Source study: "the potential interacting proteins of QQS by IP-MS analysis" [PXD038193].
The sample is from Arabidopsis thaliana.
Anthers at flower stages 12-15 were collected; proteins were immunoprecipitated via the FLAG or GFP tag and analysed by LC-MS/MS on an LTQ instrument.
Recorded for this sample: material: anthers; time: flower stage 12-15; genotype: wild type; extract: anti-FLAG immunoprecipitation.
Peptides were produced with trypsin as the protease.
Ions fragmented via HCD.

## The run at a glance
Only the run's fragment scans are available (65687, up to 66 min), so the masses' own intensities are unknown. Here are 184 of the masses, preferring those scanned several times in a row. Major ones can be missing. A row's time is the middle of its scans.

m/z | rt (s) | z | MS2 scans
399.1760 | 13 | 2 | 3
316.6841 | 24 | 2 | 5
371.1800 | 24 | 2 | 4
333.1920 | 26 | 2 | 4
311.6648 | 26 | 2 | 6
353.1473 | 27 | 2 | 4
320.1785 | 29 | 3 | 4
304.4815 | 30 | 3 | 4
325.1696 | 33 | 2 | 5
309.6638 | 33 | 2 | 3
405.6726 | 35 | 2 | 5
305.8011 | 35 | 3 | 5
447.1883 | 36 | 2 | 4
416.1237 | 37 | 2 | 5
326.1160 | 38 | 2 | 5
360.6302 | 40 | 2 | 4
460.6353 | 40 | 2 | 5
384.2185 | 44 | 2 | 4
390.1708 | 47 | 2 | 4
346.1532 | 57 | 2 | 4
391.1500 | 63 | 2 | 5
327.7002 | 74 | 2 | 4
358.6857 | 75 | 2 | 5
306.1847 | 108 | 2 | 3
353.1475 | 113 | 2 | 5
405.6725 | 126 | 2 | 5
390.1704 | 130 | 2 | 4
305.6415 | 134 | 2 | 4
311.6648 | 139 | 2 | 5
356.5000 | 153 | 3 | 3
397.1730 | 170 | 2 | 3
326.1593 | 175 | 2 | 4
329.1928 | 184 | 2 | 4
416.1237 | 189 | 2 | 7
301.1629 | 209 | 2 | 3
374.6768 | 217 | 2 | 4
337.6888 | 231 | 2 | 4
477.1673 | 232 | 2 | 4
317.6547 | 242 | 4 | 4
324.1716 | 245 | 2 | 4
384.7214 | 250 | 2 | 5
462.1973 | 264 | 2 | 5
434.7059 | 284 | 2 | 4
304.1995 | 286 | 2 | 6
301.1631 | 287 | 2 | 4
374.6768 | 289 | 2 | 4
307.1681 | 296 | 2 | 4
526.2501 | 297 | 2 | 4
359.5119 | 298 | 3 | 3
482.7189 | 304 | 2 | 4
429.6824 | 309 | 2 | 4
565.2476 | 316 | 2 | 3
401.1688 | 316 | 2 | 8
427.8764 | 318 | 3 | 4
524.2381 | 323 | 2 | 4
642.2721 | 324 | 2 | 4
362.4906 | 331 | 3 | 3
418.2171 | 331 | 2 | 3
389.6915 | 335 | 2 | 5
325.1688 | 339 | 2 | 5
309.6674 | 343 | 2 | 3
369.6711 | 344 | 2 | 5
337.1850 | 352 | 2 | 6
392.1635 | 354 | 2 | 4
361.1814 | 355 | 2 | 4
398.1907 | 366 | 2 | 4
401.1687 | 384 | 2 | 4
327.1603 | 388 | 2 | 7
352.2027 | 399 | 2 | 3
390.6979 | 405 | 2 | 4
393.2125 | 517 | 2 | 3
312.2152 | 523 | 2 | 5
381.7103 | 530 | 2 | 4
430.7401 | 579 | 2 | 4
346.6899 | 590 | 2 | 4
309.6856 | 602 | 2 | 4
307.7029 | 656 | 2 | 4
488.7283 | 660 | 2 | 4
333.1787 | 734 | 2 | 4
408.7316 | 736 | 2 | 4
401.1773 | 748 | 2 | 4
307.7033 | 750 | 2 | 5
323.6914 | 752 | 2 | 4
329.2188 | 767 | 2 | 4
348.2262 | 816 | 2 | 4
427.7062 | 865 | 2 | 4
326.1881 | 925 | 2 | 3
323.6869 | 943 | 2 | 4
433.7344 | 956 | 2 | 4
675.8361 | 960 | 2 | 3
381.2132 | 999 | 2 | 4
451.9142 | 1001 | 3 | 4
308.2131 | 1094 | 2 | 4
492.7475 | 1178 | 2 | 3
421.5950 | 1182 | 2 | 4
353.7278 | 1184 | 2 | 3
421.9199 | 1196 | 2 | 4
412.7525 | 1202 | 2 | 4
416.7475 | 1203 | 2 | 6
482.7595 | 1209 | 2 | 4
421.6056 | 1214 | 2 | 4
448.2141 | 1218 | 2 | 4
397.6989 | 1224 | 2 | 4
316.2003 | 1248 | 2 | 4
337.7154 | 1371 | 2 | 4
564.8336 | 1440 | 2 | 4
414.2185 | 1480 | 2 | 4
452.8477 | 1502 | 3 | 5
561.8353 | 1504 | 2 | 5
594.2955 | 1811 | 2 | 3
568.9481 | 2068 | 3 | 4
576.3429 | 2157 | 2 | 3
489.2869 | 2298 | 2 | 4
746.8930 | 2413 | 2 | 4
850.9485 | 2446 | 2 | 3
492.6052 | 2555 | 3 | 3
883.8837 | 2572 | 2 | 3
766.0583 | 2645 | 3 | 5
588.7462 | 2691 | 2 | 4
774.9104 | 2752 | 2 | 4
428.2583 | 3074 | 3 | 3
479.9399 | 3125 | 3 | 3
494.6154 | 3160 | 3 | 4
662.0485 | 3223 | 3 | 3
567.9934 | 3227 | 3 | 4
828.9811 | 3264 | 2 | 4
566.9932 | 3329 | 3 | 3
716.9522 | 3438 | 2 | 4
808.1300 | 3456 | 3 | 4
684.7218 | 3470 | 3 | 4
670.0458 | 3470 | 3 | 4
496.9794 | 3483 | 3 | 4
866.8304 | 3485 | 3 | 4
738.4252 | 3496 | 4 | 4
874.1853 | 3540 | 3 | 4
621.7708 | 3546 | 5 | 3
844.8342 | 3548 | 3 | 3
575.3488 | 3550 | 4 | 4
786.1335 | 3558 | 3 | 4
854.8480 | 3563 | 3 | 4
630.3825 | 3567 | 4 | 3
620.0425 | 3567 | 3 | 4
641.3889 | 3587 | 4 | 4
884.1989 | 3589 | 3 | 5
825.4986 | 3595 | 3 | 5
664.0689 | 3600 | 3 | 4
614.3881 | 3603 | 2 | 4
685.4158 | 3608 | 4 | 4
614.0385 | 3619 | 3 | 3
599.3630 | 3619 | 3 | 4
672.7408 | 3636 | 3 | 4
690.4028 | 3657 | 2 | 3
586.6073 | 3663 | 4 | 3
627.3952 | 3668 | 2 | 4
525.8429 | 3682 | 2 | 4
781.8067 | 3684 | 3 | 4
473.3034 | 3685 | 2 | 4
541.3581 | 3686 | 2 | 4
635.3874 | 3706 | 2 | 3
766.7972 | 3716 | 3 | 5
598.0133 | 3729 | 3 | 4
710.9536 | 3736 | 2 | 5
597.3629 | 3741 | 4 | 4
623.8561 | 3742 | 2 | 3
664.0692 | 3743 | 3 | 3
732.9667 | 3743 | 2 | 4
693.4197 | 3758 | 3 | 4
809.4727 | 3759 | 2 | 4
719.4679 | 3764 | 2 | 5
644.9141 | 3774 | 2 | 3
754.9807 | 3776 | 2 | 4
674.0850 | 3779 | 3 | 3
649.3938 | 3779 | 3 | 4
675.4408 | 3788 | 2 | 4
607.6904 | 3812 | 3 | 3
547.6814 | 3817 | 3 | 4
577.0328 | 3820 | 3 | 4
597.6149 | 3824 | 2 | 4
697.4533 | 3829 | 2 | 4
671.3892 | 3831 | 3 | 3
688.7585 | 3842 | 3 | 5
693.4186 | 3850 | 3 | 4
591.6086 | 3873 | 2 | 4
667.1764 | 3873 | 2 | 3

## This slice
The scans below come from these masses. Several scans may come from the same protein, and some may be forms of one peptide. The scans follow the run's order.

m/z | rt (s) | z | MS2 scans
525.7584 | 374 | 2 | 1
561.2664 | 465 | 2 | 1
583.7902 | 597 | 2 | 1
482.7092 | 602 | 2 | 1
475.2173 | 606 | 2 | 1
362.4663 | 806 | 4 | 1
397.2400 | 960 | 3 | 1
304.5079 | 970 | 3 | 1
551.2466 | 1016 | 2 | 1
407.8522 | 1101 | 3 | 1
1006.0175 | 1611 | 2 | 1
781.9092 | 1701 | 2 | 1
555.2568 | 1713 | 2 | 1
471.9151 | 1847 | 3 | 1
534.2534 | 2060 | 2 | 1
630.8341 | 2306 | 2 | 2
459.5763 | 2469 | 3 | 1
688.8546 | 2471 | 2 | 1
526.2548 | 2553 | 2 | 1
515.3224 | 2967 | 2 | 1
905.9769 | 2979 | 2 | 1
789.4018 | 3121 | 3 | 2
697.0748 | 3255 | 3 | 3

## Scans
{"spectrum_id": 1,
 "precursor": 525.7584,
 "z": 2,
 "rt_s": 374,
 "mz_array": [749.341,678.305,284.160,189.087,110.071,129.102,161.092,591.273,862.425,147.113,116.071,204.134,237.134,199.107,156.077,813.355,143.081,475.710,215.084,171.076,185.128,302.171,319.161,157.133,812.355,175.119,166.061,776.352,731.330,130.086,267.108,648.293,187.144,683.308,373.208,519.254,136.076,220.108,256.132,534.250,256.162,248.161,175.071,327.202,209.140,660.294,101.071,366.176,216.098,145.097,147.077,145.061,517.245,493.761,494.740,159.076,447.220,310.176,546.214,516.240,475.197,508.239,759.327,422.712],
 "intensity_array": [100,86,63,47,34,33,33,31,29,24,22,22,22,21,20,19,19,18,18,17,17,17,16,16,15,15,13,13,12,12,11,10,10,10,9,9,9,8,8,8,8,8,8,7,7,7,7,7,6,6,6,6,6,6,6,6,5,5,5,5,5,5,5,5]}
Peptide: STIASGSQDGK
ID confidence: very high
Competing matches: none found
Identified fragments: 101.071 immonium Q | 129.102 y1-H2O | 130.086 y1-NH3 | 145.061 int(SG) | 147.113 y1 | 157.133 int(IA-CO) | 159.076 int(AS) | 161.092 a2 | 171.076 b2-H2O | 185.128 int(IA) | 189.087 b2 | 204.134 y2 | 216.098 int(SQ) | 284.160 b3-H2O | 302.171 b3 | 319.161 y3 | 373.208 b4 | 422.712 y9-H2O++ | 447.220 y4 | 516.240 y5-H2O | 517.245 precursor-NH3++ | 534.250 y5 | 591.273 y6 | 660.294 y7-H2O | 678.305 y7 | 731.330 y8-H2O | 749.341 y8 | 862.425 y9

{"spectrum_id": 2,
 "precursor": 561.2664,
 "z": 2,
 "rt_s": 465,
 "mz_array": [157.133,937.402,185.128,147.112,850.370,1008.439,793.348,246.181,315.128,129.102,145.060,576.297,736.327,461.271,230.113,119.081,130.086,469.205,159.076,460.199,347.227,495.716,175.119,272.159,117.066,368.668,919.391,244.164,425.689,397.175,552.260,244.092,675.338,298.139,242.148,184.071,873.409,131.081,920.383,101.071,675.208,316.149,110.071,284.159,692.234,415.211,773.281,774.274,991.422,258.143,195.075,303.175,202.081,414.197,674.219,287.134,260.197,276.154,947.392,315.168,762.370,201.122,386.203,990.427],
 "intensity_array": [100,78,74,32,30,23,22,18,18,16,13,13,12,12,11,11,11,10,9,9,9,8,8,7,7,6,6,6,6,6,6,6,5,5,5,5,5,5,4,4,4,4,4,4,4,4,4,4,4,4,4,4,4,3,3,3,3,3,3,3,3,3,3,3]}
Peptide: LASGGC(+57.02)DNTVK
ID confidence: very high
Competing matches: none found
Identified fragments: 117.066 int(SG-CO) | 129.102 y1-H2O | 130.086 y1-NH3 | 131.081 int(AS-CO) | 145.060 int(SG) | 147.112 y1 | 157.133 a2 | 159.076 int(AS) | 184.071 int(SGG-H2O) | 185.128 b2 | 201.122 int(TV) | 202.081 int(SGG) | 244.164 a3 | 246.181 y2 | 272.159 b3 | 315.168 int(NTV) | 347.227 y3 | 368.668 y6++ | 386.203 b5 | 397.175 y7++ | 425.689 y8++ | 460.199 y9-H2O++ | 461.271 y4 | 469.205 y9++ | 495.716 y10-H2O++ | 552.260 precursor-H2O++ | 576.297 y5 | 736.327 y6 | 793.348 y7 | 850.370 y8 | 919.391 y9-H2O | 920.383 y9-NH3 | 937.402 y9 | 990.427 y10-H2O | 1008.439 y10

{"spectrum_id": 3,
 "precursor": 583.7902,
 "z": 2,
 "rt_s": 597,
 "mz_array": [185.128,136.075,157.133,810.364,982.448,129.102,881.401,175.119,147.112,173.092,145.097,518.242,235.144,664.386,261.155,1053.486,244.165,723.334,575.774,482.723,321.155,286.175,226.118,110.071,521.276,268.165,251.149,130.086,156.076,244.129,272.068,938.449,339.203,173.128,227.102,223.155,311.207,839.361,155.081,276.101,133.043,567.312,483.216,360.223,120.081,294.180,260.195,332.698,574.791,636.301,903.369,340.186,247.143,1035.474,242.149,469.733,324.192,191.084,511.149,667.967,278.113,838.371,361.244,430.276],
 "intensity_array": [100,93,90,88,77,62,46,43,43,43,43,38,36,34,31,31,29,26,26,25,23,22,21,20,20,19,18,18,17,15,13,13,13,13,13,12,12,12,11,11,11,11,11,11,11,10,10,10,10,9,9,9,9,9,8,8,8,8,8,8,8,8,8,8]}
Peptide: IATASSDC(+57.02)TIK
ID confidence: very high
Competing matches: none found
Identified fragments: 129.102 y1-H2O | 130.086 y1-NH3 | 133.043 immonium C(cam) | 145.097 int(AT-CO) | 147.112 y1 | 155.081 int(AT-H2O) | 157.133 a2 | 173.092 int(AT) | 185.128 b2 | 226.118 int(ATA-H2O) | 244.129 int(ATA) | 260.195 y2 | 268.165 b3-H2O | 286.175 b3 | 339.203 b4-H2O | 361.244 y3 | 482.723 y9-H2O++ | 483.216 y9-NH3++ | 518.242 y10-H2O++ | 521.276 y4 | 636.301 y5 | 723.334 y6 | 810.364 y7 | 881.401 y8 | 982.448 y9 | 1035.474 y10-H2O | 1053.486 y10

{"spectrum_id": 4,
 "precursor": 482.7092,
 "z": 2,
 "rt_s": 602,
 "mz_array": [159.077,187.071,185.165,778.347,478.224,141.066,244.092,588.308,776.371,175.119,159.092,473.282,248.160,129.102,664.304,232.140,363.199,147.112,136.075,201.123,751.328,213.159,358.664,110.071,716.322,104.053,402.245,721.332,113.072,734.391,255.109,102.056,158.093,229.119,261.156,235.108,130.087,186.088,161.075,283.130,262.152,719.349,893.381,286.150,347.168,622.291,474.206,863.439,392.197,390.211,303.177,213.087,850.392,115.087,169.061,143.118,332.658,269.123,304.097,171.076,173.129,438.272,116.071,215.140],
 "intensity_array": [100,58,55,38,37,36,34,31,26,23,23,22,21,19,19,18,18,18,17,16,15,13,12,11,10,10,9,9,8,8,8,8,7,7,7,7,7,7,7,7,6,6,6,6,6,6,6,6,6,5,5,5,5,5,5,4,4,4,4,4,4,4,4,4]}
Peptide: ADGGWDTSR
ID confidence: very high
Competing matches: none found
Identified fragments: 158.093 y1-NH3 | 159.077 a2 | 159.092 immonium W | 169.061 b2-H2O | 175.119 y1 | 187.071 b2 | 244.092 b3 | 262.152 y2 | 332.658 y5++ | 363.199 y3 | 478.224 y4 | 664.304 y5 | 721.332 y6 | 778.347 y7 | 893.381 y8
Looks chimeric with: DAGMDAVQR/2 at m/z 481.72, with 303.177 y2 | 402.245 y3 | 473.282 y4 | 588.308 y5 | 719.349 y6 | 776.371 y7

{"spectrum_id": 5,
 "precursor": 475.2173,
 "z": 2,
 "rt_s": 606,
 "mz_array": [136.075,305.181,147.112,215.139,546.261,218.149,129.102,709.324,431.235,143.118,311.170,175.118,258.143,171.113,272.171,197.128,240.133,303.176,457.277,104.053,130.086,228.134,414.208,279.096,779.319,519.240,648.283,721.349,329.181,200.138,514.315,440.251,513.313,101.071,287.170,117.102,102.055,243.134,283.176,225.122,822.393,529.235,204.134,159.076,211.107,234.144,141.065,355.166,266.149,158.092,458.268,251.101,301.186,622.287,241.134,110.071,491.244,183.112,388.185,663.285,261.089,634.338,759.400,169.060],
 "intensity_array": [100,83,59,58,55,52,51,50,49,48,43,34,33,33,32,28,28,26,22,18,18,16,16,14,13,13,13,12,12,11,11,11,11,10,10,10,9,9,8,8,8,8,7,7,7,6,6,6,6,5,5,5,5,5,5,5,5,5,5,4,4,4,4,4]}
Peptide: GLMEGEEGK
ID confidence: high
Competing matches: none found
Identified fragments: 102.055 immonium E | 104.053 immonium M | 129.102 y1-H2O | 130.086 y1-NH3 | 143.118 a2 | 147.112 y1 | 171.113 b2 | 204.134 y2 | 519.240 y5 | 648.283 y6 | 779.319 y7

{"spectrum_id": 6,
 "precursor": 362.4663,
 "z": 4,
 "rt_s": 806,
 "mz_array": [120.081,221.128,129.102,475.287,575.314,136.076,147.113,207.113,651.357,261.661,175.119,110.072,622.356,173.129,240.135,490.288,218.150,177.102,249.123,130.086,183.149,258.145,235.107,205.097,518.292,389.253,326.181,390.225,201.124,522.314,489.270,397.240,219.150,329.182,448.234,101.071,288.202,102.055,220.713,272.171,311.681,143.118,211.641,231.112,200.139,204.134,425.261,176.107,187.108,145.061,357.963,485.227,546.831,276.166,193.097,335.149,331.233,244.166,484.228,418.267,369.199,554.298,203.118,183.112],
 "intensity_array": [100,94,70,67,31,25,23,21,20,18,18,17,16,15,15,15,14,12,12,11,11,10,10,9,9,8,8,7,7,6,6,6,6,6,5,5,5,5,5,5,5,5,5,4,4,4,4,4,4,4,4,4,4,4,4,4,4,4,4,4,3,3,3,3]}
Peptide: EKPISLKPEHIR
ID confidence: very high
Competing matches: none found
Identified fragments: 102.055 a1 | 110.072 immonium H | 175.119 y1 | 240.135 b2-H2O | 258.145 b2 | 288.202 y2 | 326.181 y5++ | 357.963 precursor-H2O++++ | 390.225 y6++ | 397.240 y10+++ | 425.261 y3 | 490.288 y8++ | 546.831 y9++ | 554.298 y4 | 651.357 y5

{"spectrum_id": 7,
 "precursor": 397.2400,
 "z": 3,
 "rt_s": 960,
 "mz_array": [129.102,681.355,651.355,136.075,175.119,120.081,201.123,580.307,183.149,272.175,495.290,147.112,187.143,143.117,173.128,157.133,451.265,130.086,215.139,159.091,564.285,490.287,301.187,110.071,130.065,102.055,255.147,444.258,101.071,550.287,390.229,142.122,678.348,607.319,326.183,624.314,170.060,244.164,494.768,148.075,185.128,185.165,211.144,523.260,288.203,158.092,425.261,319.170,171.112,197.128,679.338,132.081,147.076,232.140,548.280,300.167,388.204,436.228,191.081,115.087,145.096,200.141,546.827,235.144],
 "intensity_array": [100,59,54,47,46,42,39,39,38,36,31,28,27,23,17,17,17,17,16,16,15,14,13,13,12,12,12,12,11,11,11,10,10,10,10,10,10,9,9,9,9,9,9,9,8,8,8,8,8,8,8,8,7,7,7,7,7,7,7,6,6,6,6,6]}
Relative to scan 6, the neutral mass is about 257.14 Da lighter. Shared peaks include that scan's y1, y2, y3, y5, y5++, y6++, y8++ and y9++.
Peptide: PISLKPEHIR
ID confidence: very high
Competing matches: none found
Identified fragments: 102.055 immonium E | 110.071 immonium H | 158.092 y1-NH3 | 175.119 y1 | 183.149 a2 | 211.144 b2 | 288.203 y2 | 326.183 y5++ | 390.229 y6++ | 425.261 y3 | 490.287 y8++ | 546.827 y9++ | 651.355 y5

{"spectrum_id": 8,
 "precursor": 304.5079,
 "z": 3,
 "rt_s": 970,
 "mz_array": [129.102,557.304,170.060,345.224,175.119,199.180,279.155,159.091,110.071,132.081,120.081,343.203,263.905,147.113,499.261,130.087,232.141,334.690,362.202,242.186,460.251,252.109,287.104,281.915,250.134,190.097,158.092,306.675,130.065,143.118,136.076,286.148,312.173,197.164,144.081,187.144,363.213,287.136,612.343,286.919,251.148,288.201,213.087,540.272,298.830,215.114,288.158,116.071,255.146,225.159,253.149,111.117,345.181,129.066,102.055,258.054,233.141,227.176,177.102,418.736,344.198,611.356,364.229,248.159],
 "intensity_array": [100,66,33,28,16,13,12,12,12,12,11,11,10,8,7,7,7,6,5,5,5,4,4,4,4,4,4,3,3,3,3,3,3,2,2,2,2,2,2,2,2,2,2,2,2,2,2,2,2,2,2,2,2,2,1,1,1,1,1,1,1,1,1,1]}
Peptide: WLLHNTK
ID confidence: high
Competing matches: none found
Identified fragments: 110.071 immonium H | 116.071 y2-NH3++ | 129.102 y1-H2O | 130.087 y1-NH3 | 147.113 y1 | 159.091 immonium W | 248.159 y2 | 250.134 y4++ | 298.830 precursor-NH3+++ | 306.675 y5++ | 362.202 y3 | 363.213 y6++ | 499.261 y4 | 612.343 y5

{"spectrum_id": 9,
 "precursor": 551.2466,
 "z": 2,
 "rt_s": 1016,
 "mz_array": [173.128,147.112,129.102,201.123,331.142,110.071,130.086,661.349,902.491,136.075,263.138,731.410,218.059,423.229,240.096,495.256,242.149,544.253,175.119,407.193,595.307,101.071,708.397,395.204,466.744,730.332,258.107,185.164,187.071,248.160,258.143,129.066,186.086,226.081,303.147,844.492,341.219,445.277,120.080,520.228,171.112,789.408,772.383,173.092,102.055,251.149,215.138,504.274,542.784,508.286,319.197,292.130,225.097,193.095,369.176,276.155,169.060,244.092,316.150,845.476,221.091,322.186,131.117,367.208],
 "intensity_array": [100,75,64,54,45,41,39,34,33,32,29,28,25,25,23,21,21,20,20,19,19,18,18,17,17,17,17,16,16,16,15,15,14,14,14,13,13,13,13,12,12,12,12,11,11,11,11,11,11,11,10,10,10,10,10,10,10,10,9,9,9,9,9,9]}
Peptide: (+42.01)-GSGQWHMEK
ID confidence: high
Competing matches: none found
Identified fragments: 101.071 immonium Q | 102.055 immonium E | 110.071 immonium H | 129.102 y1-H2O | 130.086 y1-NH3 | 147.112 y1 | 169.060 b2-H2O | 187.071 b2 | 226.081 b3-H2O | 244.092 b3 | 258.143 y2-H2O | 276.155 y2 | 407.193 y3 | 544.253 y4 | 730.332 y5

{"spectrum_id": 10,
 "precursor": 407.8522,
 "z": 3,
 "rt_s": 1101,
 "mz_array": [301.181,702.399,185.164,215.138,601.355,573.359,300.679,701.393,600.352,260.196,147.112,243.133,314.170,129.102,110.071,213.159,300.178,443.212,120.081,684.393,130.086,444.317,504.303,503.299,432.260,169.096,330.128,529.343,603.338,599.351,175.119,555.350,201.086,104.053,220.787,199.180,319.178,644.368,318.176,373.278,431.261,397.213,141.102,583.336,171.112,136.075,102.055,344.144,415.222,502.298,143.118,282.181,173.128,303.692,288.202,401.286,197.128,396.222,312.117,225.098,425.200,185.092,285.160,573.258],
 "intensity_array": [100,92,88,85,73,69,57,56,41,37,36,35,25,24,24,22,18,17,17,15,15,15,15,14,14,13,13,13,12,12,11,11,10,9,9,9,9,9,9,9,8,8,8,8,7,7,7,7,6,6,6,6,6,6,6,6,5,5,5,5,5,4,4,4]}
Peptide: no reliable match

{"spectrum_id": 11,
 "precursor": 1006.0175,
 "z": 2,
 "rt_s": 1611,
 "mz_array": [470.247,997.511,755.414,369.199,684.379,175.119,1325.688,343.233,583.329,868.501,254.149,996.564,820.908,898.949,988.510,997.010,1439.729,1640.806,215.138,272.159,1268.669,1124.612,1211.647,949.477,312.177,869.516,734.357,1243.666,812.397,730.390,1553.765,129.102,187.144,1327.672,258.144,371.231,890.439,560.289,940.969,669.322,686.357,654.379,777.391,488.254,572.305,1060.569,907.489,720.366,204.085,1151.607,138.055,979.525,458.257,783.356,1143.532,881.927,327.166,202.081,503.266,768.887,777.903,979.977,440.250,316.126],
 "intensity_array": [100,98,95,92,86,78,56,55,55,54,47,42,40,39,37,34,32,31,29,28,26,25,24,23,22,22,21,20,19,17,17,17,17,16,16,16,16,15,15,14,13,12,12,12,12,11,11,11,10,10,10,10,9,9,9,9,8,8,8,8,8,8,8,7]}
Peptide: ITGVSNNGGSQQLATLTGHR
ID confidence: very high
Competing matches: none found
Identified fragments: 175.119 y1 | 187.144 a2 | 202.081 int(SN) | 215.138 b2 | 254.149 b3-H2O | 258.144 int(TGV) | 272.159 b3 | 312.177 y2 | 316.126 int(SNN) | 343.233 a4 | 369.199 y3 | 371.231 b4 | 440.250 b5-H2O | 458.257 b5 | 470.247 y4 | 572.305 b6 | 583.329 y5 | 669.322 b7-NH3 | 684.379 y6 | 720.366 y14++ | 755.414 y7 | 777.391 y15++ | 783.356 b9-NH3 | 812.397 y16-NH3++ | 820.908 y16++ | 868.501 y8 | 890.439 y18-NH3++ | 898.949 y18++ | 940.969 y19-NH3++ | 949.477 y19++ | 979.525 y9-NH3 | 996.564 y9 | 997.010 precursor-H2O++ | 997.511 precursor-NH3++ | 1124.612 y10 | 1143.532 b12 | 1211.647 y11 | 1268.669 y12 | 1325.688 y13 | 1327.672 b14 | 1439.729 y14 | 1553.765 y15 | 1640.806 y16

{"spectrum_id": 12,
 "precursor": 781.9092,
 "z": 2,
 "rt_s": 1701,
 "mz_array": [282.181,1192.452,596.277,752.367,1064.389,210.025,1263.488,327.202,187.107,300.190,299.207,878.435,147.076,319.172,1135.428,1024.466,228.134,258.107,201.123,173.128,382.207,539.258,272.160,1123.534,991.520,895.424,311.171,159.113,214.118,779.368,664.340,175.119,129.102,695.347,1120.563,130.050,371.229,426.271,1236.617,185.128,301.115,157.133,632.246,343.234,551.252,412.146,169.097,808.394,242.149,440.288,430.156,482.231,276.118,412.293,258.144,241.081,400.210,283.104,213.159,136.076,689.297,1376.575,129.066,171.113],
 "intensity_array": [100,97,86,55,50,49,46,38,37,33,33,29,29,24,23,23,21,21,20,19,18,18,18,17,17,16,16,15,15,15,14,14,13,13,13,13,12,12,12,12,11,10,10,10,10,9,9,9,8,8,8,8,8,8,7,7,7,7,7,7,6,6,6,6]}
Peptide: IGGVLVESGSNFQQK
ID confidence: high
Competing matches: none found
Identified fragments: 129.102 y1-H2O | 171.113 b2 | 228.134 b3 | 258.144 y2-NH3 | 299.207 a4 | 327.202 b4 | 412.293 a5 | 440.288 b5 | 664.340 y5 | 808.394 y7 | 895.424 y8 | 1024.466 y9 | 1123.534 y10 | 1236.617 y11

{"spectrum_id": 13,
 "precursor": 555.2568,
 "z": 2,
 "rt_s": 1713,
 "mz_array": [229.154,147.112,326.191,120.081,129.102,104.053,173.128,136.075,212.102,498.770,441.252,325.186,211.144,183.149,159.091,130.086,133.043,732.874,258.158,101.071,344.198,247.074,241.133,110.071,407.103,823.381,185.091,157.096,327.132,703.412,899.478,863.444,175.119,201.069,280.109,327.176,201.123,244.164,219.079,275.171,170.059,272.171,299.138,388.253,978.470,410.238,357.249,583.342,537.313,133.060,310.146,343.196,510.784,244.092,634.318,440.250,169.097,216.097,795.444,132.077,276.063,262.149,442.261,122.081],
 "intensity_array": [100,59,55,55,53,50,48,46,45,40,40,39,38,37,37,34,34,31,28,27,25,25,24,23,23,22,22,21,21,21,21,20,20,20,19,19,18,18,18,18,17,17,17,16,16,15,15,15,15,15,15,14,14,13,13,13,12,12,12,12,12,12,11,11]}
Peptide: MDC(+57.02)FPALQK
ID confidence: very high
Competing matches: none found
Identified fragments: 101.071 immonium Q | 104.053 immonium M | 120.081 immonium F | 129.102 y1-H2O | 130.086 y1-NH3 | 133.043 immonium C(cam) | 147.112 y1 | 219.079 a2 | 247.074 b2 | 275.171 y2 | 388.253 y3 | 407.103 b3 | 410.238 int(PALQ) | 442.261 y4-NH3 | 703.412 y6 | 863.444 y7 | 978.470 y8

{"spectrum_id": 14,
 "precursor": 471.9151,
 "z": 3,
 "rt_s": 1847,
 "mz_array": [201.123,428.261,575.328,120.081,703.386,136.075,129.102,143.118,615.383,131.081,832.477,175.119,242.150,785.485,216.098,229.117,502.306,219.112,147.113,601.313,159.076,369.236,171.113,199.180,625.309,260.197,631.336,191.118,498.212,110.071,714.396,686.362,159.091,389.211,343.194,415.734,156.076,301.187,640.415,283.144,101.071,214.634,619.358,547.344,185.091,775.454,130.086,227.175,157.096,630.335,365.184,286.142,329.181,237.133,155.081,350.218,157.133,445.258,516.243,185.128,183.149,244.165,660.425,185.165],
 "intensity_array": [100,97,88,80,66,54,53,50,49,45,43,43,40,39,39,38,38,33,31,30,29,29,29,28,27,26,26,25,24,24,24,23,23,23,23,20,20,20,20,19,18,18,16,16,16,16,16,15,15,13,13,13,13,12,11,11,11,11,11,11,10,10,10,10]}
Peptide: TPHVAIIPSPGMGH
ID confidence: very low
Competing matches: none found
Identified fragments: 110.071 immonium H | 156.076 y1 | 171.113 a2 | 498.212 y5 | 601.313 b12++ | 619.358 b6

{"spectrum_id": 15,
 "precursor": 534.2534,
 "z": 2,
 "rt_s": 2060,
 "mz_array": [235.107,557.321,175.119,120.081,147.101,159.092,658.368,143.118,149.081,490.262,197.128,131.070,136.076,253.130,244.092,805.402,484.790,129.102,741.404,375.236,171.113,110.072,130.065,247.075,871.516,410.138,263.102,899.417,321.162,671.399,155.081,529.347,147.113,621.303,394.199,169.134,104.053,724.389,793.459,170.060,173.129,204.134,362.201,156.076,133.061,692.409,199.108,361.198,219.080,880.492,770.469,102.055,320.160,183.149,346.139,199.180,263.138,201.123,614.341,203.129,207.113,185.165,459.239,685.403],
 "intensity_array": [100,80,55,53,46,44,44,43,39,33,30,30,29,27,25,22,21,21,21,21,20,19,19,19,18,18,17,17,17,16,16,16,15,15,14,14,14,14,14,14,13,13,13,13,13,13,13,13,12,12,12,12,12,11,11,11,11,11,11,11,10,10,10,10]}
Peptide: DFM(+15.99)TPVWR
ID confidence: very high
Competing matches: none found
Identified fragments: 104.053 immonium M | 120.081 immonium F | 159.092 immonium W | 175.119 y1 | 235.107 a2 | 263.102 b2 | 346.139 b3-CH4SO | 361.198 y2 | 394.199 y6-H2O++ | 410.138 b3 | 557.321 y4 | 658.368 y5 | 741.404 y6-CH4SO | 805.402 y6

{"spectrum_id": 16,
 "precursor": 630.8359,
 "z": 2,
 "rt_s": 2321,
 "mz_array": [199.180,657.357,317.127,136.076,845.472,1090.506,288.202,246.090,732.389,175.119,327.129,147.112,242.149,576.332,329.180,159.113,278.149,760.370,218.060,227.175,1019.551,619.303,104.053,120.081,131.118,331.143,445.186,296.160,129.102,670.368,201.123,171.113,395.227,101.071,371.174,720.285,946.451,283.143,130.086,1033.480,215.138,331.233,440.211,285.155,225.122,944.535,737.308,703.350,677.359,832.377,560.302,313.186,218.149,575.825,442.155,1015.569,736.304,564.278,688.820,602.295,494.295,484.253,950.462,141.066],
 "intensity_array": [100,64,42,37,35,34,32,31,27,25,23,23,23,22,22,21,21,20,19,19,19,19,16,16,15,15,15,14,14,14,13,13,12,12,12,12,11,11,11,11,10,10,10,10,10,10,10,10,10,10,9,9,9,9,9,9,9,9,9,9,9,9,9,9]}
Peptide: MNAVLLSEDIR
ID confidence: very high
Competing matches: none found
Identified fragments: 104.053 immonium M | 175.119 y1 | 246.090 b2 | 285.155 int(NAV) | 288.202 y2 | 317.127 b3 | 619.303 y5 | 732.389 y6 | 845.472 y7 | 944.535 y8 | 1015.569 y9
Looks chimeric with: C(+57.02)GINYQPPTVVPGGDLAK/3 at m/z 629.32, with 147.112 y1 | 218.060 b2 | 218.149 y2 | 331.143 b3 | 331.233 y3 | 445.186 b4 | 560.302 y6 | 657.357 y7 | 736.304 b6

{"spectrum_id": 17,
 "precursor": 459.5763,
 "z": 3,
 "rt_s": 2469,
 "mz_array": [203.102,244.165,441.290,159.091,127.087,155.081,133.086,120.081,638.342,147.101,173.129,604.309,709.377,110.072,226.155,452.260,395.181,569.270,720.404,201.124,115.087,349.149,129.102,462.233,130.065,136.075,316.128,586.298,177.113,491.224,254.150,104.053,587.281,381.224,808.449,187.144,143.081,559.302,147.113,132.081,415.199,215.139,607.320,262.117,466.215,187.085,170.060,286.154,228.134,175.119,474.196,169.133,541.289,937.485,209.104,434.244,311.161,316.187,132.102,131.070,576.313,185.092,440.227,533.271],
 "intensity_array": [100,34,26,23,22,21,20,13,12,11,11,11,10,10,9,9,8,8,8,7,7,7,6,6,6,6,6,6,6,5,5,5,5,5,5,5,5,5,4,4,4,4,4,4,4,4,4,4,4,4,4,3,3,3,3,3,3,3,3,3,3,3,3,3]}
Peptide: GPVWEVAWAHPK
ID confidence: very high
Competing matches: none found
Identified fragments: 110.072 immonium H | 127.087 a2 | 129.102 y1-H2O | 147.113 y1 | 155.081 b2 | 159.091 immonium W | 226.155 a3 | 244.165 y2 | 254.150 b3 | 311.161 y5-NH3++ | 381.224 y3 | 395.181 int(WAH) | 415.199 int(VWE) | 440.227 b4 | 452.260 y4 | 569.270 b5 | 638.342 y5 | 709.377 y6 | 808.449 y7 | 937.485 y8

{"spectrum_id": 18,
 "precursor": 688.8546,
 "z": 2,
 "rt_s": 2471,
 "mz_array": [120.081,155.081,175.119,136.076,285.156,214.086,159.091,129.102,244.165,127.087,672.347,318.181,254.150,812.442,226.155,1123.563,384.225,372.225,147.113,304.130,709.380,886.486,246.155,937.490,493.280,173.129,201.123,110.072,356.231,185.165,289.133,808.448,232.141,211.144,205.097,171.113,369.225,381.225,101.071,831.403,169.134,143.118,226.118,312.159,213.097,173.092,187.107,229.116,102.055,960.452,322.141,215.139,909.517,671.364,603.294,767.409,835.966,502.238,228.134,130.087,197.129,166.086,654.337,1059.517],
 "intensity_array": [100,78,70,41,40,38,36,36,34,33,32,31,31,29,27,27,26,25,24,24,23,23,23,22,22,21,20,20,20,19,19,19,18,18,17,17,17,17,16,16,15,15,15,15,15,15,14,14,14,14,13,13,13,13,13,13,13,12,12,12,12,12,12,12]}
Same neutral mass as scan 17, at another charge and at about the same time. Shared peaks include that scan's b2, b3, y1, y2, y3, y6, y7 and y8.
Peptide: GPVWEVAWAHPK
ID confidence: high
Competing matches: none found
Identified fragments: 102.055 immonium E | 110.072 immonium H | 127.087 a2 | 129.102 y1-H2O | 130.087 y1-NH3 | 147.113 y1 | 155.081 b2 | 159.091 immonium W | 226.155 a3 | 244.165 y2 | 254.150 b3 | 381.225 y3 | 709.380 y6 | 808.448 y7 | 937.490 y8 | 1123.563 y9

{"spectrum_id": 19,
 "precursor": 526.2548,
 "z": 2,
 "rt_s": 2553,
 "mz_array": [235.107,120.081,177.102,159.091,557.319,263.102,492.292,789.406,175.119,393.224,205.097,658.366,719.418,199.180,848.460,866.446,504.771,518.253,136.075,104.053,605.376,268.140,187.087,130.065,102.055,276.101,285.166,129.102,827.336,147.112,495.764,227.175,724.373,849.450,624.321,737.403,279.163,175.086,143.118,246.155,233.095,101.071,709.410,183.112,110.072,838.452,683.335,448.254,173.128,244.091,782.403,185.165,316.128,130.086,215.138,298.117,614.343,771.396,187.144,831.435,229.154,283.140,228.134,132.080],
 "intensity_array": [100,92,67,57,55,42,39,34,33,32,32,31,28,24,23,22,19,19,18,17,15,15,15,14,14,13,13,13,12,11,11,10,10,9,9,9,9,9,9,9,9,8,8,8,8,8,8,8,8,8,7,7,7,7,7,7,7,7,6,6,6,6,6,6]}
Relative to scan 15, the neutral mass is about 16.00 Da lighter. Recurring here: that scan's b2, y1, y4 and y5. Shifted by that mass: scan 15's y6 to 789.406.
Peptide: DFMTPVWR
ID confidence: very high
Competing matches: none found
Identified fragments: 104.053 immonium M | 120.081 immonium F | 159.091 immonium W | 175.119 y1 | 233.095 int(MT) | 235.107 a2 | 263.102 b2 | 279.163 y4++ | 557.319 y4 | 658.366 y5 | 771.396 y6-H2O | 789.406 y6
Looks chimeric with: GFENLVFAR/2 at m/z 526.78, with 205.097 b2 | 246.155 y2 | 393.224 y3 | 492.292 y4 | 605.376 y5 | 719.418 y6 | 848.460 y7

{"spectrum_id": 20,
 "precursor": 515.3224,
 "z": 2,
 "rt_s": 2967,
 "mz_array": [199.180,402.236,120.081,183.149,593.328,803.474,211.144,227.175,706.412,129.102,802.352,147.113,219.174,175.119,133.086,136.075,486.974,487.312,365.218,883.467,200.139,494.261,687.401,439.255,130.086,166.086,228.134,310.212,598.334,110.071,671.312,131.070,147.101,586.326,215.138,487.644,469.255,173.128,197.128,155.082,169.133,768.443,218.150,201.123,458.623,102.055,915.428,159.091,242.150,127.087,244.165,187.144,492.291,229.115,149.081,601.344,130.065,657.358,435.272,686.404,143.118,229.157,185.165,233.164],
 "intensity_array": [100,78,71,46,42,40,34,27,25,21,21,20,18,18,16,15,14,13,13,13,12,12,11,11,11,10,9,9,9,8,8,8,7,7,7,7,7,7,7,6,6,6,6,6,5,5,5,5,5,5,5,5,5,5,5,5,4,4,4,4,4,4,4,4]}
Peptide: LIPLVEFAK
ID confidence: very high
Competing matches: none found
Identified fragments: 102.055 immonium E | 120.081 immonium F | 129.102 y1-H2O | 130.086 y1-NH3 | 147.113 y1 | 183.149 int(IP-CO) | 199.180 a2 | 200.139 y2-H2O | 201.123 y2-NH3 | 211.144 int(IP) | 218.150 y2 | 227.175 b2 | 310.212 int(PLV) | 365.218 y3 | 402.236 y7++ | 439.255 int(PLVE) | 494.261 y4 | 586.326 int(PLVEF) | 593.328 y5 | 657.358 int(PLVEFA) | 706.412 y6

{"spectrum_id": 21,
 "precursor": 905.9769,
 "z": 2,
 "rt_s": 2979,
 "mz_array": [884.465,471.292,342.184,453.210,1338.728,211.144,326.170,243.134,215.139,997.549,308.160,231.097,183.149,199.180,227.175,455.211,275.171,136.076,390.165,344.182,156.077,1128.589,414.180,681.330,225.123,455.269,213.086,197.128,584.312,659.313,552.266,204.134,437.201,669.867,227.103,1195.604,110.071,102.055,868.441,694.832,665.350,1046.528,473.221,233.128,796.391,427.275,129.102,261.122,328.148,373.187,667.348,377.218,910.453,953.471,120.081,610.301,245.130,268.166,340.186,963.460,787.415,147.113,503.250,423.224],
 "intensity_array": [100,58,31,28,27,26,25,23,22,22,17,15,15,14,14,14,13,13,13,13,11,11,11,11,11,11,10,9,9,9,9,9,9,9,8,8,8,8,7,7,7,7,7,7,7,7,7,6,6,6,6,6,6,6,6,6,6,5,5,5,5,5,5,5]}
Peptide: ELTEPLMLPGC(+57.02)VPVAGK
ID confidence: very high
Competing matches: none found
Identified fragments: 102.055 a1 | 129.102 y1-H2O | 147.113 y1 | 183.149 int(PL-CO) | 197.128 int(VP) | 204.134 y2 | 211.144 int(PL) | 213.086 int(TE-H2O) | 215.139 a2 | 225.123 b2-H2O | 227.103 int(EP) | 231.097 int(TE) | 243.134 b2 | 245.130 int(LM) | 268.166 int(LPG) | 275.171 y3 | 326.170 b3-H2O | 328.148 int(TEP) | 340.186 int(EPL) | 342.184 int(PLM) | 344.182 b3 | 414.180 int(PGC(+57.02)V) | 455.211 b4-H2O | 455.269 int(PLML) | 471.292 y5 | 473.221 b4 | 552.266 b5-H2O | 610.301 int(PGC(+57.02)VPV) | 665.350 b6-H2O | 669.867 y13++ | 787.415 y8 | 796.391 b7-H2O | 884.465 y9 | 997.549 y10 | 1128.589 y11 | 1338.728 y13

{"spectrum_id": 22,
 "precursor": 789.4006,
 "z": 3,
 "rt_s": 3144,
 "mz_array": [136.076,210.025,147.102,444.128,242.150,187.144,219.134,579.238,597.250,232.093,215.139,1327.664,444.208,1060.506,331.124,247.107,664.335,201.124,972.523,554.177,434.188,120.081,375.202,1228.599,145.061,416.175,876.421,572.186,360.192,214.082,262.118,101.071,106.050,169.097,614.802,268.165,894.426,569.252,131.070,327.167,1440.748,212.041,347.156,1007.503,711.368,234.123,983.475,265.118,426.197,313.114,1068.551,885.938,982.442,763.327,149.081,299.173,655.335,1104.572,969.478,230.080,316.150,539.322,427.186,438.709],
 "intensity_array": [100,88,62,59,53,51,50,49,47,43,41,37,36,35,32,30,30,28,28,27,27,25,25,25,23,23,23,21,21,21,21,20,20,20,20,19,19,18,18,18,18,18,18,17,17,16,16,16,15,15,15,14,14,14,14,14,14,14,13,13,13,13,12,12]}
Peptide: no reliable match

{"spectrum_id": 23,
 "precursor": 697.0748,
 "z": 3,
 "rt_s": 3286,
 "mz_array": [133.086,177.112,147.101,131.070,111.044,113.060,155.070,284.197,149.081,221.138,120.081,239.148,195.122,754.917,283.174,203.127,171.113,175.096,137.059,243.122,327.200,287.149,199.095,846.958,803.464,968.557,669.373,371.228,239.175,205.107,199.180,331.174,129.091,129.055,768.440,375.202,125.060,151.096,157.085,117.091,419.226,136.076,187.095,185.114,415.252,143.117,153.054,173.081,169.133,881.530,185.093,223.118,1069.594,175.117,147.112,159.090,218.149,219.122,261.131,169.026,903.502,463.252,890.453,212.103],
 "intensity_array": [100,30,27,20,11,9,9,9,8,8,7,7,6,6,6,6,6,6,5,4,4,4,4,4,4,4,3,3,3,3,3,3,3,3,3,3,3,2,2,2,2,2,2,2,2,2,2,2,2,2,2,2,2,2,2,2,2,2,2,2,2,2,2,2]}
Peptide: VAIIPSPGMGHLIPLVEFAK
ID confidence: low
Competing matches: none found
Identified fragments: 120.081 immonium F | 143.117 a2 | 147.112 y1 | 171.113 b2 | 218.149 y2 | 284.197 b3 | 754.917 y14++ | 803.464 y7 | 846.958 y16++ | 903.502 y17++

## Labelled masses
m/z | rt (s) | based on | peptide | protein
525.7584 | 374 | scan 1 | STIASGSQDGK | SEC13B
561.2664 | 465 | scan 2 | LASGGC(+57.02)DNTVK | SEC13B
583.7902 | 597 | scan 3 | IATASSDC(+57.02)TIK | SEC13B
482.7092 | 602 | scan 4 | ADGGWDTSR | SEC13B
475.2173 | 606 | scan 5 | GLMEGEEGK | UGT72B1
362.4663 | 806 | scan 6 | EKPISLKPEHIR | G6PD5 (or a close relative)
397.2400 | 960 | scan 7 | PISLKPEHIR | G6PD5 (or a close relative)
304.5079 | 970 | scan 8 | WLLHNTK | UGT72B1
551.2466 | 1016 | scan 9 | (+42.01)-GSGQWHMEK | G6PD5
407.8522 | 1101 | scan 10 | no label | -
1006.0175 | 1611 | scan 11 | ITGVSNNGGSQQLATLTGHR | SEC13B
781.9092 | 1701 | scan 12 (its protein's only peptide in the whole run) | IGGVLVESGSNFQQK | At3g52640/At3g52650 (rests on one peptide)
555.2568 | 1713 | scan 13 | MDC(+57.02)FPALQK | SEC13B
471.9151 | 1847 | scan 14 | TPHVAIIPSPGMGH (only a guess) | UGT72B1, if the peptide is right
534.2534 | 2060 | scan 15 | DFM(+15.99)TPVWR | SEC13B
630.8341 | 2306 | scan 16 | MNAVLLSEDIR | UGT72B1
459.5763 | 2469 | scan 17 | GPVWEVAWAHPK | SEC13B
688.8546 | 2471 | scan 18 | GPVWEVAWAHPK | SEC13B
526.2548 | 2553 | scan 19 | DFMTPVWR | SEC13B
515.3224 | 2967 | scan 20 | LIPLVEFAK | UGT72B1
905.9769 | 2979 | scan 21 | ELTEPLMLPGC(+57.02)VPVAGK | UGT72B1
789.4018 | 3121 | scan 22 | no label | -
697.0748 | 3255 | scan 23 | VAIIPSPGMGHLIPLVEFAK (uncertain) | UGT72B1, if the peptide is right

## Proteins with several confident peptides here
- Scans 1, 2, 3, 4, 11, 13, 15, 17, 18 and 19: 8 peptides of Protein transport protein SEC13 homolog B (SEC13B, O64740). These scans cover residues 26-68, 136-144, 179-189, 200-208, 227-237 and 257-264 of its 302 residues.
- Scans 5, 8, 16, 20 and 21: 5 peptides of UDP-glycosyltransferase 72B1 (UGT72B1, Q9M156). These scans cover residues 20-28, 164-180, 196-202, 391-401 and 425-433 of its 480 residues. Scans 14 and 23 may belong here too.
- Scans 6, 7 and 9: 3 peptides of Glucose-6-phosphate 1-dehydrogenase 5, cytoplasmic (G6PD5, Q9LK23). These scans cover residues 2-10 and 286-297 of its 516 residues. 2 of the peptides could also come from a close relative.